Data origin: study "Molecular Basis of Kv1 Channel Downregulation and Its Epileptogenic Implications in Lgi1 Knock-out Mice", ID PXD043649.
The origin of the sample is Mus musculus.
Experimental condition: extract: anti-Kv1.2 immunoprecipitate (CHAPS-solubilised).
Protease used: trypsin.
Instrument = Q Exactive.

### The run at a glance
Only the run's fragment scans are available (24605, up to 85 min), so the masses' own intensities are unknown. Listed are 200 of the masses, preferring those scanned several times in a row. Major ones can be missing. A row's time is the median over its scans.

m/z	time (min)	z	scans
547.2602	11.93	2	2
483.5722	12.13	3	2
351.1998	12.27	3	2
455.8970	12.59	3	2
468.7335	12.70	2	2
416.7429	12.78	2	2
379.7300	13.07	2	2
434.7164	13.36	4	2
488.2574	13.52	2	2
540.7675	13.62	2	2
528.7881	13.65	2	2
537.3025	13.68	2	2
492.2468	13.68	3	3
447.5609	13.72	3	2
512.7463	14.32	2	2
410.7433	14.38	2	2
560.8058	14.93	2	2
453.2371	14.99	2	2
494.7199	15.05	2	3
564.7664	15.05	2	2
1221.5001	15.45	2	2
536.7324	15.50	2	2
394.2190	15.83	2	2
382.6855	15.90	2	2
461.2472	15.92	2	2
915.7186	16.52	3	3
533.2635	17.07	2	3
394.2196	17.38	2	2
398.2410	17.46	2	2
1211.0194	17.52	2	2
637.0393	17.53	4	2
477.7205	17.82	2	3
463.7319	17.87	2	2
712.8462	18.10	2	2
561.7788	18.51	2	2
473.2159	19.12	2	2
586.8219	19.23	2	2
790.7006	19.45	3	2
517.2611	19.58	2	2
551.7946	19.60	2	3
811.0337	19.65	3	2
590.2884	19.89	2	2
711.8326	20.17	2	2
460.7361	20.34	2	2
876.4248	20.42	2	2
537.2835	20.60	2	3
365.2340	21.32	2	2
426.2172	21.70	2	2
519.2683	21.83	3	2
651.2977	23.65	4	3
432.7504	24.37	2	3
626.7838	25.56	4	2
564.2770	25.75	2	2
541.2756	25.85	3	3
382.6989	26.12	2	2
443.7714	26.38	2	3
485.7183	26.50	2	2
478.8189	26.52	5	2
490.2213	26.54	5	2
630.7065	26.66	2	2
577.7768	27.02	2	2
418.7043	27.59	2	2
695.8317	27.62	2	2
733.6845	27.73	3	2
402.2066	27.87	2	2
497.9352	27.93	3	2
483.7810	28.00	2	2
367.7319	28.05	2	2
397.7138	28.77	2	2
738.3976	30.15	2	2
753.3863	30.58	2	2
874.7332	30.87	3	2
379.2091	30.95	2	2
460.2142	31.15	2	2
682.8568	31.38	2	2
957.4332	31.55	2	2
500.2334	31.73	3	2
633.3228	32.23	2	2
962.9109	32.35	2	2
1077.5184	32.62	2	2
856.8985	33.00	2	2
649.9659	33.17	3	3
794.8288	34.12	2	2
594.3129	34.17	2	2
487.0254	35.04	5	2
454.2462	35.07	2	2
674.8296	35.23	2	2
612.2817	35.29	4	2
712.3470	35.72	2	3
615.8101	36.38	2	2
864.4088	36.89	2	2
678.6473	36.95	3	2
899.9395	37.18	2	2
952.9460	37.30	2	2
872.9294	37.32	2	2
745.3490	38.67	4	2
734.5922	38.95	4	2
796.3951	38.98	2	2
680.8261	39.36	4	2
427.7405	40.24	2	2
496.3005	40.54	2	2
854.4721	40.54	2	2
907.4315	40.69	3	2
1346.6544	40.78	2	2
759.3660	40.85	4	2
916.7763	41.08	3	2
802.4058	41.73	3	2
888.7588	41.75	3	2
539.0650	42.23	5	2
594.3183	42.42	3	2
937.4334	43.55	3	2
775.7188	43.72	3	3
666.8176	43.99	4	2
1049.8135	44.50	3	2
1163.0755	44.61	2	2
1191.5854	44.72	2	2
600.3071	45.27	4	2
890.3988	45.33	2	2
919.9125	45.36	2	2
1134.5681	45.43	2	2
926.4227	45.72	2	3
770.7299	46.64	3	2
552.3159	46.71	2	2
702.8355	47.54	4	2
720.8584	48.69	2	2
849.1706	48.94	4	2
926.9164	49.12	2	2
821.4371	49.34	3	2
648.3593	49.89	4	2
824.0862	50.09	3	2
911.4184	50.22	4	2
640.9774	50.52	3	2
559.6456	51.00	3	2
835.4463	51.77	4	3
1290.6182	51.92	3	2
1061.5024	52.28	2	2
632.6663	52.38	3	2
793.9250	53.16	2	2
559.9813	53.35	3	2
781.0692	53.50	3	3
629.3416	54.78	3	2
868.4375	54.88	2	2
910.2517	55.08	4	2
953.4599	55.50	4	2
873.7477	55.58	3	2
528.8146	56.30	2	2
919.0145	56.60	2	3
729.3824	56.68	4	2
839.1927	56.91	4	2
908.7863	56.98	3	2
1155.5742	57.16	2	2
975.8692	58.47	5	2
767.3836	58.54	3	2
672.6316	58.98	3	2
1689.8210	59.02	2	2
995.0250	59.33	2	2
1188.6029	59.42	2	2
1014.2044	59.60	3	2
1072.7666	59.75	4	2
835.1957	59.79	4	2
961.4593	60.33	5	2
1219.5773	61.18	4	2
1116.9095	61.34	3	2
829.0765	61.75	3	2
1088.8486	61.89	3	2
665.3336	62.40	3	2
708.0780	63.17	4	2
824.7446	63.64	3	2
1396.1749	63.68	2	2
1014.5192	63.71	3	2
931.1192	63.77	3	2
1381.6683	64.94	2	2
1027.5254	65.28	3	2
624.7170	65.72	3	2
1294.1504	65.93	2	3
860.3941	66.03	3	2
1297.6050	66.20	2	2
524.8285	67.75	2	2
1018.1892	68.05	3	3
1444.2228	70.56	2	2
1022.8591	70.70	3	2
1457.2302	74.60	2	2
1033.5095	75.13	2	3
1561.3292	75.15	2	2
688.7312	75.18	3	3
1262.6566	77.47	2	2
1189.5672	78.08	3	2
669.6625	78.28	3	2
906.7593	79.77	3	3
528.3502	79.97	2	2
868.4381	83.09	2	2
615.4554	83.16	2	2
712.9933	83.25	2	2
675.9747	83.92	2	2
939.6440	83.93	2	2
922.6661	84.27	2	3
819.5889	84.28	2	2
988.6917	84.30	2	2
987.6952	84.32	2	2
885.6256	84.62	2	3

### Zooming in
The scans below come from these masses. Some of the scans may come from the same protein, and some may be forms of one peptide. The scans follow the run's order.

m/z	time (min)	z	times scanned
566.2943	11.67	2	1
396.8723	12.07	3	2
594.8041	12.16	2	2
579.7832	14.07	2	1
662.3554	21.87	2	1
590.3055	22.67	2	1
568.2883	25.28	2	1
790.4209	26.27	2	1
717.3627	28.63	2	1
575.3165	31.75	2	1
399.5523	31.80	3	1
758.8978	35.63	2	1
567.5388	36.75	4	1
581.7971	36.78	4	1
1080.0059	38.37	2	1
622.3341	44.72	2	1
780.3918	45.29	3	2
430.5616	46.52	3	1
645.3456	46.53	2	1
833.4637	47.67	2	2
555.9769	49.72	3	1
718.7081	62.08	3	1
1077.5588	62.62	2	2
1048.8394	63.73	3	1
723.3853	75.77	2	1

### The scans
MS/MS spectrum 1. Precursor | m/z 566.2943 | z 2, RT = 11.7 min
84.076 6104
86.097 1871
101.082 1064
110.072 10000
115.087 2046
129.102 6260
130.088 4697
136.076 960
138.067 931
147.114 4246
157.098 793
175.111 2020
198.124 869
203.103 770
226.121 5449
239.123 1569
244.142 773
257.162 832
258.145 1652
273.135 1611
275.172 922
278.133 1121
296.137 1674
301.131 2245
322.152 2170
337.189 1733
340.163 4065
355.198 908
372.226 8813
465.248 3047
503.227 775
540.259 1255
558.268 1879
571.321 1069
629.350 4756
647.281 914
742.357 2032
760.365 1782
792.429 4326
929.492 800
Fragment ions: 110.07 -> Imm-H; 372.23 -> y3+; 129.10 -> y1-H2O+; 226.12 -> int(PQ); 130.09 -> y1-NH3+; 792.43 -> y7+; 147.11 -> y1+; 340.16 -> b3+; 465.25 -> y8++; 301.13 -> int(HY); 322.15 -> b3-H2O+; 742.36 -> b7-H2O+; 175.11 -> a2+; 86.10 -> Imm-L/I; 760.37 -> b7+; 258.15 -> y2-NH3+; 273.14 -> int(HY-CO); 136.08 -> Imm-Y; 275.17 -> y2+; 647.28 -> b6+; 355.20 -> y3-NH3+; 198.12 -> int(PQ-CO); 257.16 -> y2-H2O+; 929.49 -> y8+; 503.23 -> b4+; 203.10 -> b2+
Possible sequences:
* TTHYGSLPQK: 99%
Protein: Isoform 4 of Myelin basic protein (Mbp, P04370-4) (or a close relative)

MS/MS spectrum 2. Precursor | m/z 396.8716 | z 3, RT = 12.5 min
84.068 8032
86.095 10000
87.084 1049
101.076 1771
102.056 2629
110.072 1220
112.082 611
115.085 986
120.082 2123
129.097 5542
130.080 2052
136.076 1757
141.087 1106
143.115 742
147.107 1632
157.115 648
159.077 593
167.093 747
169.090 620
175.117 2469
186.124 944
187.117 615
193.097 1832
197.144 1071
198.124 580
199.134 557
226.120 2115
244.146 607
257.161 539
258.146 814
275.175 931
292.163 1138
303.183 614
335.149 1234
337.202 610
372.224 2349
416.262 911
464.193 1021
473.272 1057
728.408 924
Fragment ions: nothing assigned
Possible sequences: not identified

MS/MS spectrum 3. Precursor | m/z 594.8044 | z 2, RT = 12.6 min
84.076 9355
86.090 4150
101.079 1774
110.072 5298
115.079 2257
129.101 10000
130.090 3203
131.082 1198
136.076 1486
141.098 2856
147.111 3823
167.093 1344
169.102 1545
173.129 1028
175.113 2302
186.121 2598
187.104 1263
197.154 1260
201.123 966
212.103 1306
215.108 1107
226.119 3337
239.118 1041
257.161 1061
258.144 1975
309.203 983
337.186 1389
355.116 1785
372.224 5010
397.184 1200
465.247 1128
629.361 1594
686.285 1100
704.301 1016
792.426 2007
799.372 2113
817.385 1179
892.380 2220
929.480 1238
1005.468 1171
Against scan 1, the neutral mass is about 57.02 Da heavier. Recurring here: that scan's y1+, y3+, y7+, y8+ and y8++. Shifted by that mass: that scan's b3+ to 397.18, b6+ to 704.30, b7+ to 817.39.
Fragment ions: 129.10 -> y1-H2O+; 110.07 -> Imm-H; 372.22 -> y3+; 147.11 -> y1+; 799.37 -> b7-H2O+; 792.43 -> y7+; 258.14 -> y2-NH3+; 629.36 -> y6+; 136.08 -> Imm-Y; 929.48 -> y8+; 397.18 -> b3+; 131.08 -> a1+; 817.39 -> b7+; 465.25 -> y8++; 686.29 -> b6-H2O+; 257.16 -> y2-H2O+; 704.30 -> b6+
Possible sequences:
* (cam)-TTHYGSLPQK: 50%
* something else: 50%
Protein: Isoform 4 of Myelin basic protein (Mbp, P04370-4) (or a close relative), if the peptide is right

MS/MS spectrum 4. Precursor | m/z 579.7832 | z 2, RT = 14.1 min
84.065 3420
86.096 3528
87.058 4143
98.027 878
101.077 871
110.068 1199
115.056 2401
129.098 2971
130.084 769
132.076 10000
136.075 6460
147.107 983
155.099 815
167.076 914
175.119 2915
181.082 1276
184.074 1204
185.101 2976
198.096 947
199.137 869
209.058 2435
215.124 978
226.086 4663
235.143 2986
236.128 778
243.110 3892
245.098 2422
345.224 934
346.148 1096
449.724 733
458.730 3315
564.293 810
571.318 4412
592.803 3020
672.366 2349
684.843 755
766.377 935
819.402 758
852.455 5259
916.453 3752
Fragment ions: 852.46 -> y8-CH4SO+; 571.32 -> y5+; 243.11 -> b2+; 916.45 -> y8+; 458.73 -> y8++; 175.12 -> y1+; 672.37 -> y6+; 345.22 -> y3+; 819.40 -> y7+; 449.72 -> y8-H2O++
Possible sequences:
* NQPM(ox)TPEAVR: 99%
Protein: Peroxisomal multifunctional enzyme type 2 (Hsd17b4, P51660)

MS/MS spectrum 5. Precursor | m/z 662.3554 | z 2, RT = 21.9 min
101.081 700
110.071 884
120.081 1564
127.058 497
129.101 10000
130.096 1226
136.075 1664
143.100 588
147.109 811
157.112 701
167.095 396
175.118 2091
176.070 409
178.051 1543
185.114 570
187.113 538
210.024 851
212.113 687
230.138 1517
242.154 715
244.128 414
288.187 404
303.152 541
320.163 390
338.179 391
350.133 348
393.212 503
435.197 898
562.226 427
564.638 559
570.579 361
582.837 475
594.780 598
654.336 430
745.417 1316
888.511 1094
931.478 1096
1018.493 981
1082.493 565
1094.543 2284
Fragment ions: 1094.54 -> y8+; 175.12 -> y1+; 136.08 -> Imm-Y; 745.42 -> y6+; 931.48 -> y7+; 393.21 -> b3+
Possible sequences:
* TKYE(cam)TELNLR: 40%
* something else: 60%
Protein: Keratin, type I cytoskeletal 14 (KRT14, P02533, Homo sapiens) (or a close relative), a common contaminant, if the peptide is right

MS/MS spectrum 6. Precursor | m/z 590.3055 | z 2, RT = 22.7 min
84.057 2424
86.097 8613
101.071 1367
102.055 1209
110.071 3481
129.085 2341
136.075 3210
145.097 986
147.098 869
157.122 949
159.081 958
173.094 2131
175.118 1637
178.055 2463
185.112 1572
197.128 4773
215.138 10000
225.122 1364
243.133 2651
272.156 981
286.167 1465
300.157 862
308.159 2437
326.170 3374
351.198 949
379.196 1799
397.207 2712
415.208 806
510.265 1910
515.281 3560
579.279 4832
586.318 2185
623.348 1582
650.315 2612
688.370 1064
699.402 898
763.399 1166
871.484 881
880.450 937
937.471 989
Fragment ions: 215.14 -> a2+; 86.10 -> Imm-L/I; 136.08 -> Imm-Y; 243.13 -> b2+; 510.27 -> y4+; 175.12 -> y1+; 623.35 -> y5+; 101.07 -> Imm-Q; 225.12 -> b2-H2O+; 102.06 -> Imm-E; 937.47 -> y7+
Possible sequences:
* LEQE(cam)IATYR: 35%
* (cam)-LEQEIATYR: 25%
* LE(cam)QEIATYR: 10%
* something else: 30%
The doubt is over which residue is modified.
Protein: Keratin, type I cytoskeletal 14 (KRT14, P02533, Homo sapiens) (or a close relative), a common contaminant, if the peptide is right

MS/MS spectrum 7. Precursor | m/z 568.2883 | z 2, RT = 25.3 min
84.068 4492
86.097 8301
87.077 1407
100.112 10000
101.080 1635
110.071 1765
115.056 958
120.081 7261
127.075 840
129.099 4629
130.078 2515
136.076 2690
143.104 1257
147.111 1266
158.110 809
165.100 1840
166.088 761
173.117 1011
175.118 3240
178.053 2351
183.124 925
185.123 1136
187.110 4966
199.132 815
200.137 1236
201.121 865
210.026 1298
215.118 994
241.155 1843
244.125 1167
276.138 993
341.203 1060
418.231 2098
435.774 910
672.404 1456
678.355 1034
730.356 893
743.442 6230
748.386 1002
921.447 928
Fragment ions: 86.10 -> Imm-L/I; 418.23 -> y4+; 241.16 -> b2+; 147.11 -> y1+; 748.39 -> y7+
Possible sequences:
* (fo)-IVM(ox)TQTPSSK: 40%
* something else: 60%

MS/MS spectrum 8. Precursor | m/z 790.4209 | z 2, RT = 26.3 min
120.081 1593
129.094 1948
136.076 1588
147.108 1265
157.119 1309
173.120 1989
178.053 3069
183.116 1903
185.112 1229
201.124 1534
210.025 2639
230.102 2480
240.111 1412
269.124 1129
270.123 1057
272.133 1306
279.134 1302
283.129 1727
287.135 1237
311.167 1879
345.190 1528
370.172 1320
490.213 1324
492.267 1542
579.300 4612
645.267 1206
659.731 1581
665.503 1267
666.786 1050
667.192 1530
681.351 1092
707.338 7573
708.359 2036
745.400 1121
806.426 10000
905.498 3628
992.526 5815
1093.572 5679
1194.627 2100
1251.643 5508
Fragment ions: 120.08 -> Imm-F; 492.27 -> b10-NH3++; 272.13 -> y2-NH3+
Possible sequences:
* VSQKISSRGGFSGNR: 35%
* something else: 65%

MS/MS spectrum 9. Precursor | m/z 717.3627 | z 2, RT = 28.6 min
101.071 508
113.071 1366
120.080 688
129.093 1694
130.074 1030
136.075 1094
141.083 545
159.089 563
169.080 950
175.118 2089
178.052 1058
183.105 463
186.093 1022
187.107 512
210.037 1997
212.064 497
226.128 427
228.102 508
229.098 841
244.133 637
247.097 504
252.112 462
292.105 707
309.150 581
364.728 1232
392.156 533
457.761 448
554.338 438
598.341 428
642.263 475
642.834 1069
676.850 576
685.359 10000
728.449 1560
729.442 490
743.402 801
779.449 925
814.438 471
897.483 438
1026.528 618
Fragment ions: 685.36 -> p-CH4SO++; 175.12 -> y1+; 728.45 -> y6+; 364.73 -> y6++; 1026.53 -> y9-NH3+; 457.76 -> y8++; 897.48 -> y8-NH3+; 598.34 -> y5-NH3+
Possible sequences:
* (cam)-M(ox)SVEADINGLRR: 35%
* something else: 65%
Protein: Keratin, type I cytoskeletal 14 (KRT14, P02533, Homo sapiens) (or a close relative), a common contaminant, if the peptide is right

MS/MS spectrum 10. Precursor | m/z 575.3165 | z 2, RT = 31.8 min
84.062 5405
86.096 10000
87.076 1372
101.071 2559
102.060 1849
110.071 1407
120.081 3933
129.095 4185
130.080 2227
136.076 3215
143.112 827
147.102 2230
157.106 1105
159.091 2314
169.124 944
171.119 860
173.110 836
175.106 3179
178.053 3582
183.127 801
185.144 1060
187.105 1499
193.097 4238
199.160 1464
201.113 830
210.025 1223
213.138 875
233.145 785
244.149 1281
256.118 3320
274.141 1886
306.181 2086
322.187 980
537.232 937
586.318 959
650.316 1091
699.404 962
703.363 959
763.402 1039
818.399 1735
Fragment ions: 86.10 -> Imm-L/I; 101.07 -> Imm-Q; 274.14 -> b3+; 650.32 -> y5+; 763.40 -> y6+; 699.40 -> y6-CH4SO+; 586.32 -> y5-CH4SO+; 537.23 -> y4+
Possible sequences:
* SSVLLLDQM(ox)K: 90%
Protein: Protein Aster-B (Gramd1b, Q80TI0)

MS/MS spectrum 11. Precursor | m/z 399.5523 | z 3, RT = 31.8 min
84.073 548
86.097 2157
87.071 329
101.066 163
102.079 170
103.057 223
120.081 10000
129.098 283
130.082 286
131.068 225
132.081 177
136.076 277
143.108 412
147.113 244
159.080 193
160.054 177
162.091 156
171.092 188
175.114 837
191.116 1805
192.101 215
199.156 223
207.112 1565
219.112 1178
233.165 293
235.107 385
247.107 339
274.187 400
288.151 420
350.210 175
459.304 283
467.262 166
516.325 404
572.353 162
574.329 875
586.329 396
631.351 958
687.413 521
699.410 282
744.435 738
Fragment ions: 120.08 -> Imm-F; 86.10 -> Imm-L/I; 207.11 -> a2+; 574.33 -> y4+; 687.41 -> y5+; 235.11 -> b2+; 459.30 -> y3+
Possible sequences:
* FSQFIDVK(cam)R: 55%
* FSQFID(cam)VKR: 5%
* something else: 40%
The doubt is over which residue is modified.
Protein: Ceramide synthase 5 (Cers5, Q9D6K9), if the peptide is right

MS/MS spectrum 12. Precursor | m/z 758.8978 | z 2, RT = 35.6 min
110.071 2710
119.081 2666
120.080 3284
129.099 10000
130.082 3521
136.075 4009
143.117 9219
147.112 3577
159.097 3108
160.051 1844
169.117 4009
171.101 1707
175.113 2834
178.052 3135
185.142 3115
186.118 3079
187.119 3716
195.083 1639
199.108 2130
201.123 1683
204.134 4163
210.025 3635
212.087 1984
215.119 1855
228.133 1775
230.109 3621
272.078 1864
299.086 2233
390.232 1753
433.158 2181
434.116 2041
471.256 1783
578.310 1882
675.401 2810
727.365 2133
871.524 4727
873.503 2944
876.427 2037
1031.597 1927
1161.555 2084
Fragment ions: 143.12 -> a1+; 204.13 -> y2+; 147.11 -> y1+; 1161.56 -> y11+; 876.43 -> y8+; 471.26 -> b4+; 228.13 -> b2+; 390.23 -> y4+
Possible sequences:
* (cam)-LGKDAVEDLESVGK: 55%
* something else: 45%
Protein: Dermcidin (DCD, P81605, Homo sapiens), a common contaminant, if the peptide is right

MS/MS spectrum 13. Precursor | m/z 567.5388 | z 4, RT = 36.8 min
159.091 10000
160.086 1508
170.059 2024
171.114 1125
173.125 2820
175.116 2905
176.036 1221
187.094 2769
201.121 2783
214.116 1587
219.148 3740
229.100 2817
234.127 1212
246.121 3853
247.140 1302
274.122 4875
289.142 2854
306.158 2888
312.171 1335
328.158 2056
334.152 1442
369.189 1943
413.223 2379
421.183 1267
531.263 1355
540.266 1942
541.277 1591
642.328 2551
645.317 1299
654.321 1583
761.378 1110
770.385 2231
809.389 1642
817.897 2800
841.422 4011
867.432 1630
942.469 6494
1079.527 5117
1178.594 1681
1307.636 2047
Fragment ions: 159.09 -> Imm-W; 942.47 -> y8+; 1079.53 -> y9+; 841.42 -> y7+; 175.12 -> y1+; 306.16 -> int(WF-CO); 173.13 -> a2+; 817.90 -> y14++; 201.12 -> b2+; 642.33 -> y5+; 413.22 -> y3+; 770.39 -> y6+; 328.16 -> int(VNN); 1307.64 -> y11+; 369.19 -> b3-H2O+; 540.27 -> y9++; 1178.59 -> y10+; 809.39 -> y14-NH3++; 867.43 -> y15++; 541.28 -> y4+; 214.12 -> int(VN); 654.32 -> y11++; 334.15 -> int(WF); 531.26 -> y9-H2O++; 645.32 -> y11-H2O++; 421.18 -> int(SWF)
Possible sequences:
* ISWFVNNVEVHTAQTQTHR: 99%
Protein: Ighg protein (Ighg, Q8R3H6) (or a close relative)

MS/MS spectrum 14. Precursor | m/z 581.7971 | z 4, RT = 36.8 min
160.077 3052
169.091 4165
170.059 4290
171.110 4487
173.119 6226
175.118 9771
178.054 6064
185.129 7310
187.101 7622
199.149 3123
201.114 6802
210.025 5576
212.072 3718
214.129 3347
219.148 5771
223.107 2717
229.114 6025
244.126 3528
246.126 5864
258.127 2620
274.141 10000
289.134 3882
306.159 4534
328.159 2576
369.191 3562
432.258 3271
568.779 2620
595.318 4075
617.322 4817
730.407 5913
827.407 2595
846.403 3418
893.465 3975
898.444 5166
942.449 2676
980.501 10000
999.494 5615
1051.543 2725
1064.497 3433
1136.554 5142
Fragment ions: 175.12 -> y1+; 999.49 -> y8+; 898.44 -> y7+; 1136.55 -> y9+; 369.19 -> b3-H2O+; 846.40 -> y14++; 568.78 -> y9++; 827.41 -> y6+
Possible sequences:
* ISWFVNNVEVHTAQTQTH(cam)R: 30%
* something else: 70%
Protein: Ighg protein (Ighg, Q8R3H6) (or a close relative), if the peptide is right

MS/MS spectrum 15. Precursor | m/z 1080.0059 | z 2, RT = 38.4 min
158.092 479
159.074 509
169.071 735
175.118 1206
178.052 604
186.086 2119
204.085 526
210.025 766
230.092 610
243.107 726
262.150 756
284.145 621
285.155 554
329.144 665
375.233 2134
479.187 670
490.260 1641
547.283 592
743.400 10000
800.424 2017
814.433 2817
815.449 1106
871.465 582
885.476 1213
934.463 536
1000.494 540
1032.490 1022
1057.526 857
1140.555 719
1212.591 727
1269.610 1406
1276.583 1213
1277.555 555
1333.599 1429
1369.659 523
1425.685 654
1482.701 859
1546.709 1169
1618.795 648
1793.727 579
Fragment ions: 743.40 -> y7+; 814.43 -> y8+; 375.23 -> y3+; 186.09 -> b2+; 490.26 -> y4+; 1333.60 -> y12+; 885.48 -> y9+; 175.12 -> y1+; 1546.71 -> y14+; 1482.70 -> y14-CH4SO+; 1057.53 -> y10+; 262.15 -> y2+; 1140.56 -> y11-CH4SO+; 329.14 -> int(DVN); 285.16 -> b3+; 158.09 -> a2+
Possible sequences:
* GQVGGDVNVEM(ox)D(cam)AAPGVDLSR: 45%
* GQVGGDVNVE(cam)M(ox)DAAPGVDLSR: 30%
* something else: 25%
The doubt is over which residue is modified.
Protein: Keratin, type I cytoskeletal 14 (KRT14, P02533, Homo sapiens) (or a close relative), a common contaminant, if the peptide is right

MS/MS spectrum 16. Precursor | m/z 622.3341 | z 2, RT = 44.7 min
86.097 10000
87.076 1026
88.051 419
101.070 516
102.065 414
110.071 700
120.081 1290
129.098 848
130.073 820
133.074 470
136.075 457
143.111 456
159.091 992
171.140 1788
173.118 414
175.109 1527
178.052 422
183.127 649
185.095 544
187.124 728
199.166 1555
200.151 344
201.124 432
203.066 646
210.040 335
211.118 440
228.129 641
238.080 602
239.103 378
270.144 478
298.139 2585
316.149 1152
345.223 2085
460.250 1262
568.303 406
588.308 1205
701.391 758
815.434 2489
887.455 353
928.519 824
Fragment ions: 86.10 -> Imm-L/I; 298.14 -> b3-H2O+; 815.43 -> y7+; 345.22 -> y3+; 460.25 -> y4+; 588.31 -> y5+; 316.15 -> b3+; 928.52 -> y8+; 701.39 -> y6+; 203.07 -> b2+; 101.07 -> Imm-Q; 201.12 -> int(SL)
Possible sequences:
* DSLINLQN(deam)GIR: 99%
Protein: Protein Aster-B (Gramd1b, Q80TI0)

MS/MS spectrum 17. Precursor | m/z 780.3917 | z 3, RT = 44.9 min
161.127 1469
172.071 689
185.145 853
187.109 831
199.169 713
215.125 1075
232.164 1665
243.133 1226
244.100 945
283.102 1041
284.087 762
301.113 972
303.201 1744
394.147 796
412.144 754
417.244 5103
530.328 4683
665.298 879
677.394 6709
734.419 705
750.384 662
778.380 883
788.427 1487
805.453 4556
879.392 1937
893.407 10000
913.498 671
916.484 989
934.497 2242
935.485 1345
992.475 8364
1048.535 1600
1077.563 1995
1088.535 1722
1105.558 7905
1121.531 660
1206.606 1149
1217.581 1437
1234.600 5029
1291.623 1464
Fragment ions: nothing assigned
Possible sequences: not identified

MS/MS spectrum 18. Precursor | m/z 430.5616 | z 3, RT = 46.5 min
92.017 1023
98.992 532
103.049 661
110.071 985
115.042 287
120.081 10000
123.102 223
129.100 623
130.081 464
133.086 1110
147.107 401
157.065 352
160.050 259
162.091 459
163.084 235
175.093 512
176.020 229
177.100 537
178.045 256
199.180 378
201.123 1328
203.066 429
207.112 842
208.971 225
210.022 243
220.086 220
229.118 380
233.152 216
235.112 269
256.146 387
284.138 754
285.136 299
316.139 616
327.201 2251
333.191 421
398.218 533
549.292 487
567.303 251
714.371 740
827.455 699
Fragment ions: 120.08 -> Imm-F; 201.12 -> int(DI-CO); 110.07 -> Imm-H; 207.11 -> a2+; 284.14 -> int(PW); 714.37 -> y5+; 827.46 -> y6+; 129.10 -> y1-H2O+; 398.22 -> int(IFH); 549.29 -> y4-H2O+; 203.07 -> int(SD); 333.19 -> y2+; 256.15 -> int(PW-CO); 229.12 -> int(DI); 285.14 -> int(FH); 567.30 -> y4+
Possible sequences:
* FSDIIFHPWK: 99%
Protein: Protein Aster-B (Gramd1b, Q80TI0)

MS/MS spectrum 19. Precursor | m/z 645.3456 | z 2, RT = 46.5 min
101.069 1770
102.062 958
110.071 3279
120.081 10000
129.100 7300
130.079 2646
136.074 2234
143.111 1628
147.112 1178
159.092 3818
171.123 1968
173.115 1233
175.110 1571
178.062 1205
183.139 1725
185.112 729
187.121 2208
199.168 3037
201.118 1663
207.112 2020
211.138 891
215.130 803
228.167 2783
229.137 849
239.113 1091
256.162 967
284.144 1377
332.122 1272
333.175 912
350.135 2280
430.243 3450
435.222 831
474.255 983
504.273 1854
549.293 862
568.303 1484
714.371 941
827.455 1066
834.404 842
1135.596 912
Fragment ions: 120.08 -> Imm-F; 129.10 -> y1-H2O+; 159.09 -> Imm-W; 430.24 -> y3+; 110.07 -> Imm-H; 350.14 -> b3+; 207.11 -> a2+; 332.12 -> b3-H2O+; 147.11 -> y1+; 827.46 -> y6+; 714.37 -> y5+; 549.29 -> y4-H2O+
Possible sequences:
* FSDIIFHPWK: 90%
Protein: Protein Aster-B (Gramd1b, Q80TI0)

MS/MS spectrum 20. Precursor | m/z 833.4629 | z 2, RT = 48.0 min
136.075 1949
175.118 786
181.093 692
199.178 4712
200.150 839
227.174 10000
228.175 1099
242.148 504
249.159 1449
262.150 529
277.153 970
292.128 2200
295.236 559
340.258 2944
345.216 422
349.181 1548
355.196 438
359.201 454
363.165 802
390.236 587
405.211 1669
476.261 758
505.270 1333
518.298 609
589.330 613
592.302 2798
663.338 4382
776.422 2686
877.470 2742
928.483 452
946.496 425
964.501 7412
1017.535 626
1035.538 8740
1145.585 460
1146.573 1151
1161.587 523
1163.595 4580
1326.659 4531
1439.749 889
Fragment ions: 227.17 -> b2+; 1035.54 -> y11+; 964.50 -> y10+; 199.18 -> a2+; 1163.60 -> y12+; 1326.66 -> y13+; 663.34 -> y7+; 340.26 -> b3+; 592.30 -> y6+; 877.47 -> y9+; 776.42 -> y8+; 292.13 -> int(YQ); 136.08 -> Imm-Y; 405.21 -> int(IYQ); 349.18 -> y3+; 249.16 -> int(IY-CO); 505.27 -> y5+; 1146.57 -> y12-NH3+; 277.15 -> int(IY); 1439.75 -> y14+; 363.17 -> int(YQA); 175.12 -> y1+; 1017.54 -> y11-H2O+; 518.30 -> int(LIYQ); 390.24 -> int(LIY); 262.15 -> y2+; 1145.59 -> y12-H2O+; 946.50 -> y10-H2O+
Possible sequences:
* LLIYQASTLASGVSSR: 75%
* something else: 25%

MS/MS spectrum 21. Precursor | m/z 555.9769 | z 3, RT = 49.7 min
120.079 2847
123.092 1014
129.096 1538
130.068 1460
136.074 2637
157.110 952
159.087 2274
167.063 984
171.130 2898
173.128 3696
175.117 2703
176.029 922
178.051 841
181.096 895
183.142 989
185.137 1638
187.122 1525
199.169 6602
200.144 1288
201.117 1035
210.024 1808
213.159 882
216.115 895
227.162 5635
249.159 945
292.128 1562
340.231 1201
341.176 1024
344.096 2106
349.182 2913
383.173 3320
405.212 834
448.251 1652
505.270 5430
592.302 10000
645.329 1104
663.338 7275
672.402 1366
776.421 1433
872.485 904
Fragment ions: 592.30 -> y6+; 663.34 -> y7+; 505.27 -> y5+; 349.18 -> y3+; 175.12 -> y1+; 136.07 -> Imm-Y; 448.25 -> y4+; 292.13 -> int(YQ); 776.42 -> y8+; 645.33 -> y7-H2O+; 872.49 -> b8-H2O+; 216.12 -> y4-NH3++; 405.21 -> int(IYQ)
Possible sequences:
* LLIYQASTLASGVSSR: 40%
* something else: 60%

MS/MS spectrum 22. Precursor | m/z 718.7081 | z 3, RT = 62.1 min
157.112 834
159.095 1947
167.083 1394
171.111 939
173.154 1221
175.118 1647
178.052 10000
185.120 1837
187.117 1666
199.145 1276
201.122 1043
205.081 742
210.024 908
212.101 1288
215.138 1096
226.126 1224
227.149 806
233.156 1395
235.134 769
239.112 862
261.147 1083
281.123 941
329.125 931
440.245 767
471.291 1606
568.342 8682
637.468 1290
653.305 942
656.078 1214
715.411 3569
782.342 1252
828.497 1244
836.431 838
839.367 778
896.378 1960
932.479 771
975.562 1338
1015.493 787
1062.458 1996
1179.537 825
Fragment ions: 568.34 -> y5+; 715.41 -> y6+; 1062.46 -> b11-H2O+; 896.38 -> b9+; 471.29 -> y4+; 975.56 -> y8+; 212.10 -> int(GGP); 782.34 -> b7+; 828.50 -> y7+; 653.31 -> b6+; 329.13 -> b3+; 1179.54 -> b12+; 839.37 -> b8+
Possible sequences:
* C(cam)PAPNLEGGPSVFIFPPNIK: 99%
Protein: Ighg protein (Ighg, Q8R3H6)

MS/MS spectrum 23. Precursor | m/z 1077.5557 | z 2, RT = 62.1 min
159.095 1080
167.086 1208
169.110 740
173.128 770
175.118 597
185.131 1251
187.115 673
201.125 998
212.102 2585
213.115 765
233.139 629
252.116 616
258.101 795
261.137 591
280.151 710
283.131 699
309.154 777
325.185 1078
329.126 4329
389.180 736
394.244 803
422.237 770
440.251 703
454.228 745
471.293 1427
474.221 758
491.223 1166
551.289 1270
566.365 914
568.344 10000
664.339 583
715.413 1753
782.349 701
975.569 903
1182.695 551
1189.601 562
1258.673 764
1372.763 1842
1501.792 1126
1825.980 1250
Same neutral mass as scan 22, at another charge and at about the same time. Shared peaks include that scan's b3+, b7+, y4+, y5+, y6+ and y8+.
Fragment ions: 568.34 -> y5+; 329.13 -> b3+; 212.10 -> int(PN); 1372.76 -> y13+; 715.41 -> y6+; 471.29 -> y4+; 1825.98 -> y17+; 1501.79 -> y14+; 325.19 -> int(PNL); 975.57 -> y8+; 309.15 -> int(PPN); 422.24 -> int(PPNI); 454.23 -> int(PNLE); 782.35 -> b7+
Possible sequences:
* C(cam)PAPNLEGGPSVFIFPPNIK: 90%
Protein: Ighg protein (Ighg, Q8R3H6)

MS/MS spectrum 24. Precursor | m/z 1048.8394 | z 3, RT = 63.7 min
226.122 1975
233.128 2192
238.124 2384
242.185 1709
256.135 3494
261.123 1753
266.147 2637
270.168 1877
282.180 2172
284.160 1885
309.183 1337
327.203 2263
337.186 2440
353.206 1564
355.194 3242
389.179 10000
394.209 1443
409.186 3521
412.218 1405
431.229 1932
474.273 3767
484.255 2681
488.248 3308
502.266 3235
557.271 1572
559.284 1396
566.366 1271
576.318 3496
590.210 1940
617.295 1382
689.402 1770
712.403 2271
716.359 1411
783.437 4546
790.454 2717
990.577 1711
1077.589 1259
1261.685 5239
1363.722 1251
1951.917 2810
Fragment ions: 1261.69 -> y12+; 576.32 -> y5+; 502.27 -> y4-NH3+; 1951.92 -> y18+; 790.45 -> y7+; 233.13 -> b5-NH3++; 282.18 -> int(PLA); 431.23 -> int(PSVF); 284.16 -> int(PSV); 689.40 -> y6+; 990.58 -> y9+; 394.21 -> b4-NH3+; 559.28 -> y5-NH3+; 1077.59 -> y10+
Possible sequences:
* GQPKAPSVFPLAPC(cam)C(cam)GDTPSSTVTLGC(cam)LVK: 60%
* something else: 40%

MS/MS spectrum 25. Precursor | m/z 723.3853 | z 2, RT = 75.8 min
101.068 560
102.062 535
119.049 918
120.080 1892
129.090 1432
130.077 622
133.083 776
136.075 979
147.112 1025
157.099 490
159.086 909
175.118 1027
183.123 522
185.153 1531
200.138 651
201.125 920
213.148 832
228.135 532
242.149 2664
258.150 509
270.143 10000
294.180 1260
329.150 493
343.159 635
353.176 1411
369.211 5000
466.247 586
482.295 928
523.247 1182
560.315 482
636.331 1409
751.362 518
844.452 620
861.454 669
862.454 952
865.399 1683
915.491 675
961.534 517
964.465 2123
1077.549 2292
Fragment ions: 270.14 -> b3+; 369.21 -> b4+; 242.15 -> a3+; 1077.55 -> y10+; 964.47 -> y9+; 120.08 -> Imm-F; 865.40 -> y8+; 636.33 -> y6+; 294.18 -> y2+; 523.25 -> y5+; 147.11 -> y1+; 482.30 -> b5+; 343.16 -> int(NDL); 228.14 -> int(LGG); 751.36 -> y7+
Possible sequences:
* (fo)-GALVIVNDLGGDFK: 85%
* something else: 15%
Protein: Peroxisomal multifunctional enzyme type 2 (Hsd17b4, P51660)

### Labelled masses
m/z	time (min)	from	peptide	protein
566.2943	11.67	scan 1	TTHYGSLPQK	Mbp (or a close relative)
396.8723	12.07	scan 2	unknown	-
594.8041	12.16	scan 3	(cam)-TTHYGSLPQK (uncertain)	Mbp (or a close relative), if the peptide is right
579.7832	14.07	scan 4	NQPM(ox)TPEAVR	Hsd17b4
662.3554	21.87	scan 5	TKYE(cam)TELNLR (only a guess)	KRT14 of Homo sapiens (or a close relative), a contaminant, if the peptide is right
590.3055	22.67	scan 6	LEQE(cam)IATYR (only a guess)	KRT14 of Homo sapiens (or a close relative), a contaminant, if the peptide is right
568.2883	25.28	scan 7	(fo)-IVM(ox)TQTPSSK (only a guess)	-
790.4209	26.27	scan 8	VSQKISSRGGFSGNR (only a guess)	-
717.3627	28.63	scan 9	(cam)-M(ox)SVEADINGLRR (only a guess)	KRT14 of Homo sapiens (or a close relative), a contaminant, if the peptide is right
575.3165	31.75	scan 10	SSVLLLDQM(ox)K	Gramd1b
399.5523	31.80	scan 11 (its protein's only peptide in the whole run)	FSQFIDVK(cam)R (uncertain)	Cers5, if the peptide is right (rests on one peptide)
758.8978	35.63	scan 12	(cam)-LGKDAVEDLESVGK (uncertain)	DCD of Homo sapiens, a contaminant, if the peptide is right
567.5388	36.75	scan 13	ISWFVNNVEVHTAQTQTHR	Ighg (or a close relative)
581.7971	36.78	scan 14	ISWFVNNVEVHTAQTQTH(cam)R (only a guess)	Ighg (or a close relative), if the peptide is right
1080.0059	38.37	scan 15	GQVGGDVNVEM(ox)D(cam)AAPGVDLSR (only a guess)	KRT14 of Homo sapiens (or a close relative), a contaminant, if the peptide is right
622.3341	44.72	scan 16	DSLINLQN(deam)GIR	Gramd1b
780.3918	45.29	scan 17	unknown	-
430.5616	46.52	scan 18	FSDIIFHPWK	Gramd1b
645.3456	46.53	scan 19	FSDIIFHPWK	Gramd1b
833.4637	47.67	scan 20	LLIYQASTLASGVSSR (uncertain)	-
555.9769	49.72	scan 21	LLIYQASTLASGVSSR (only a guess)	-
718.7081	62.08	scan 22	C(cam)PAPNLEGGPSVFIFPPNIK	Ighg
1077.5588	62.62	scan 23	C(cam)PAPNLEGGPSVFIFPPNIK	Ighg
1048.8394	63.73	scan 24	GQPKAPSVFPLAPC(cam)C(cam)GDTPSSTVTLGC(cam)LVK (uncertain)	-
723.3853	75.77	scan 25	(fo)-GALVIVNDLGGDFK	Hsd17b4

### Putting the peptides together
- Scans 4 and 25: 2 peptides of Peroxisomal multifunctional enzyme type 2 (Hsd17b4, P51660). These scans cover residues 33-46 and 261-270 of its 735 residues.
- Scans 10, 16, 18 and 19: 3 peptides of Protein Aster-B (Gramd1b, Q80TI0). These scans cover residues 408-417 and 702-722 of its 738 residues.
- Scans 13, 22 and 23: 2 peptides of Ighg protein (Ighg, Q8R3H6). These scans cover residues 256-275 and 302-320 of its 474 residues. 1 of the peptides could also come from a close relative. Scan 14 may belong here too.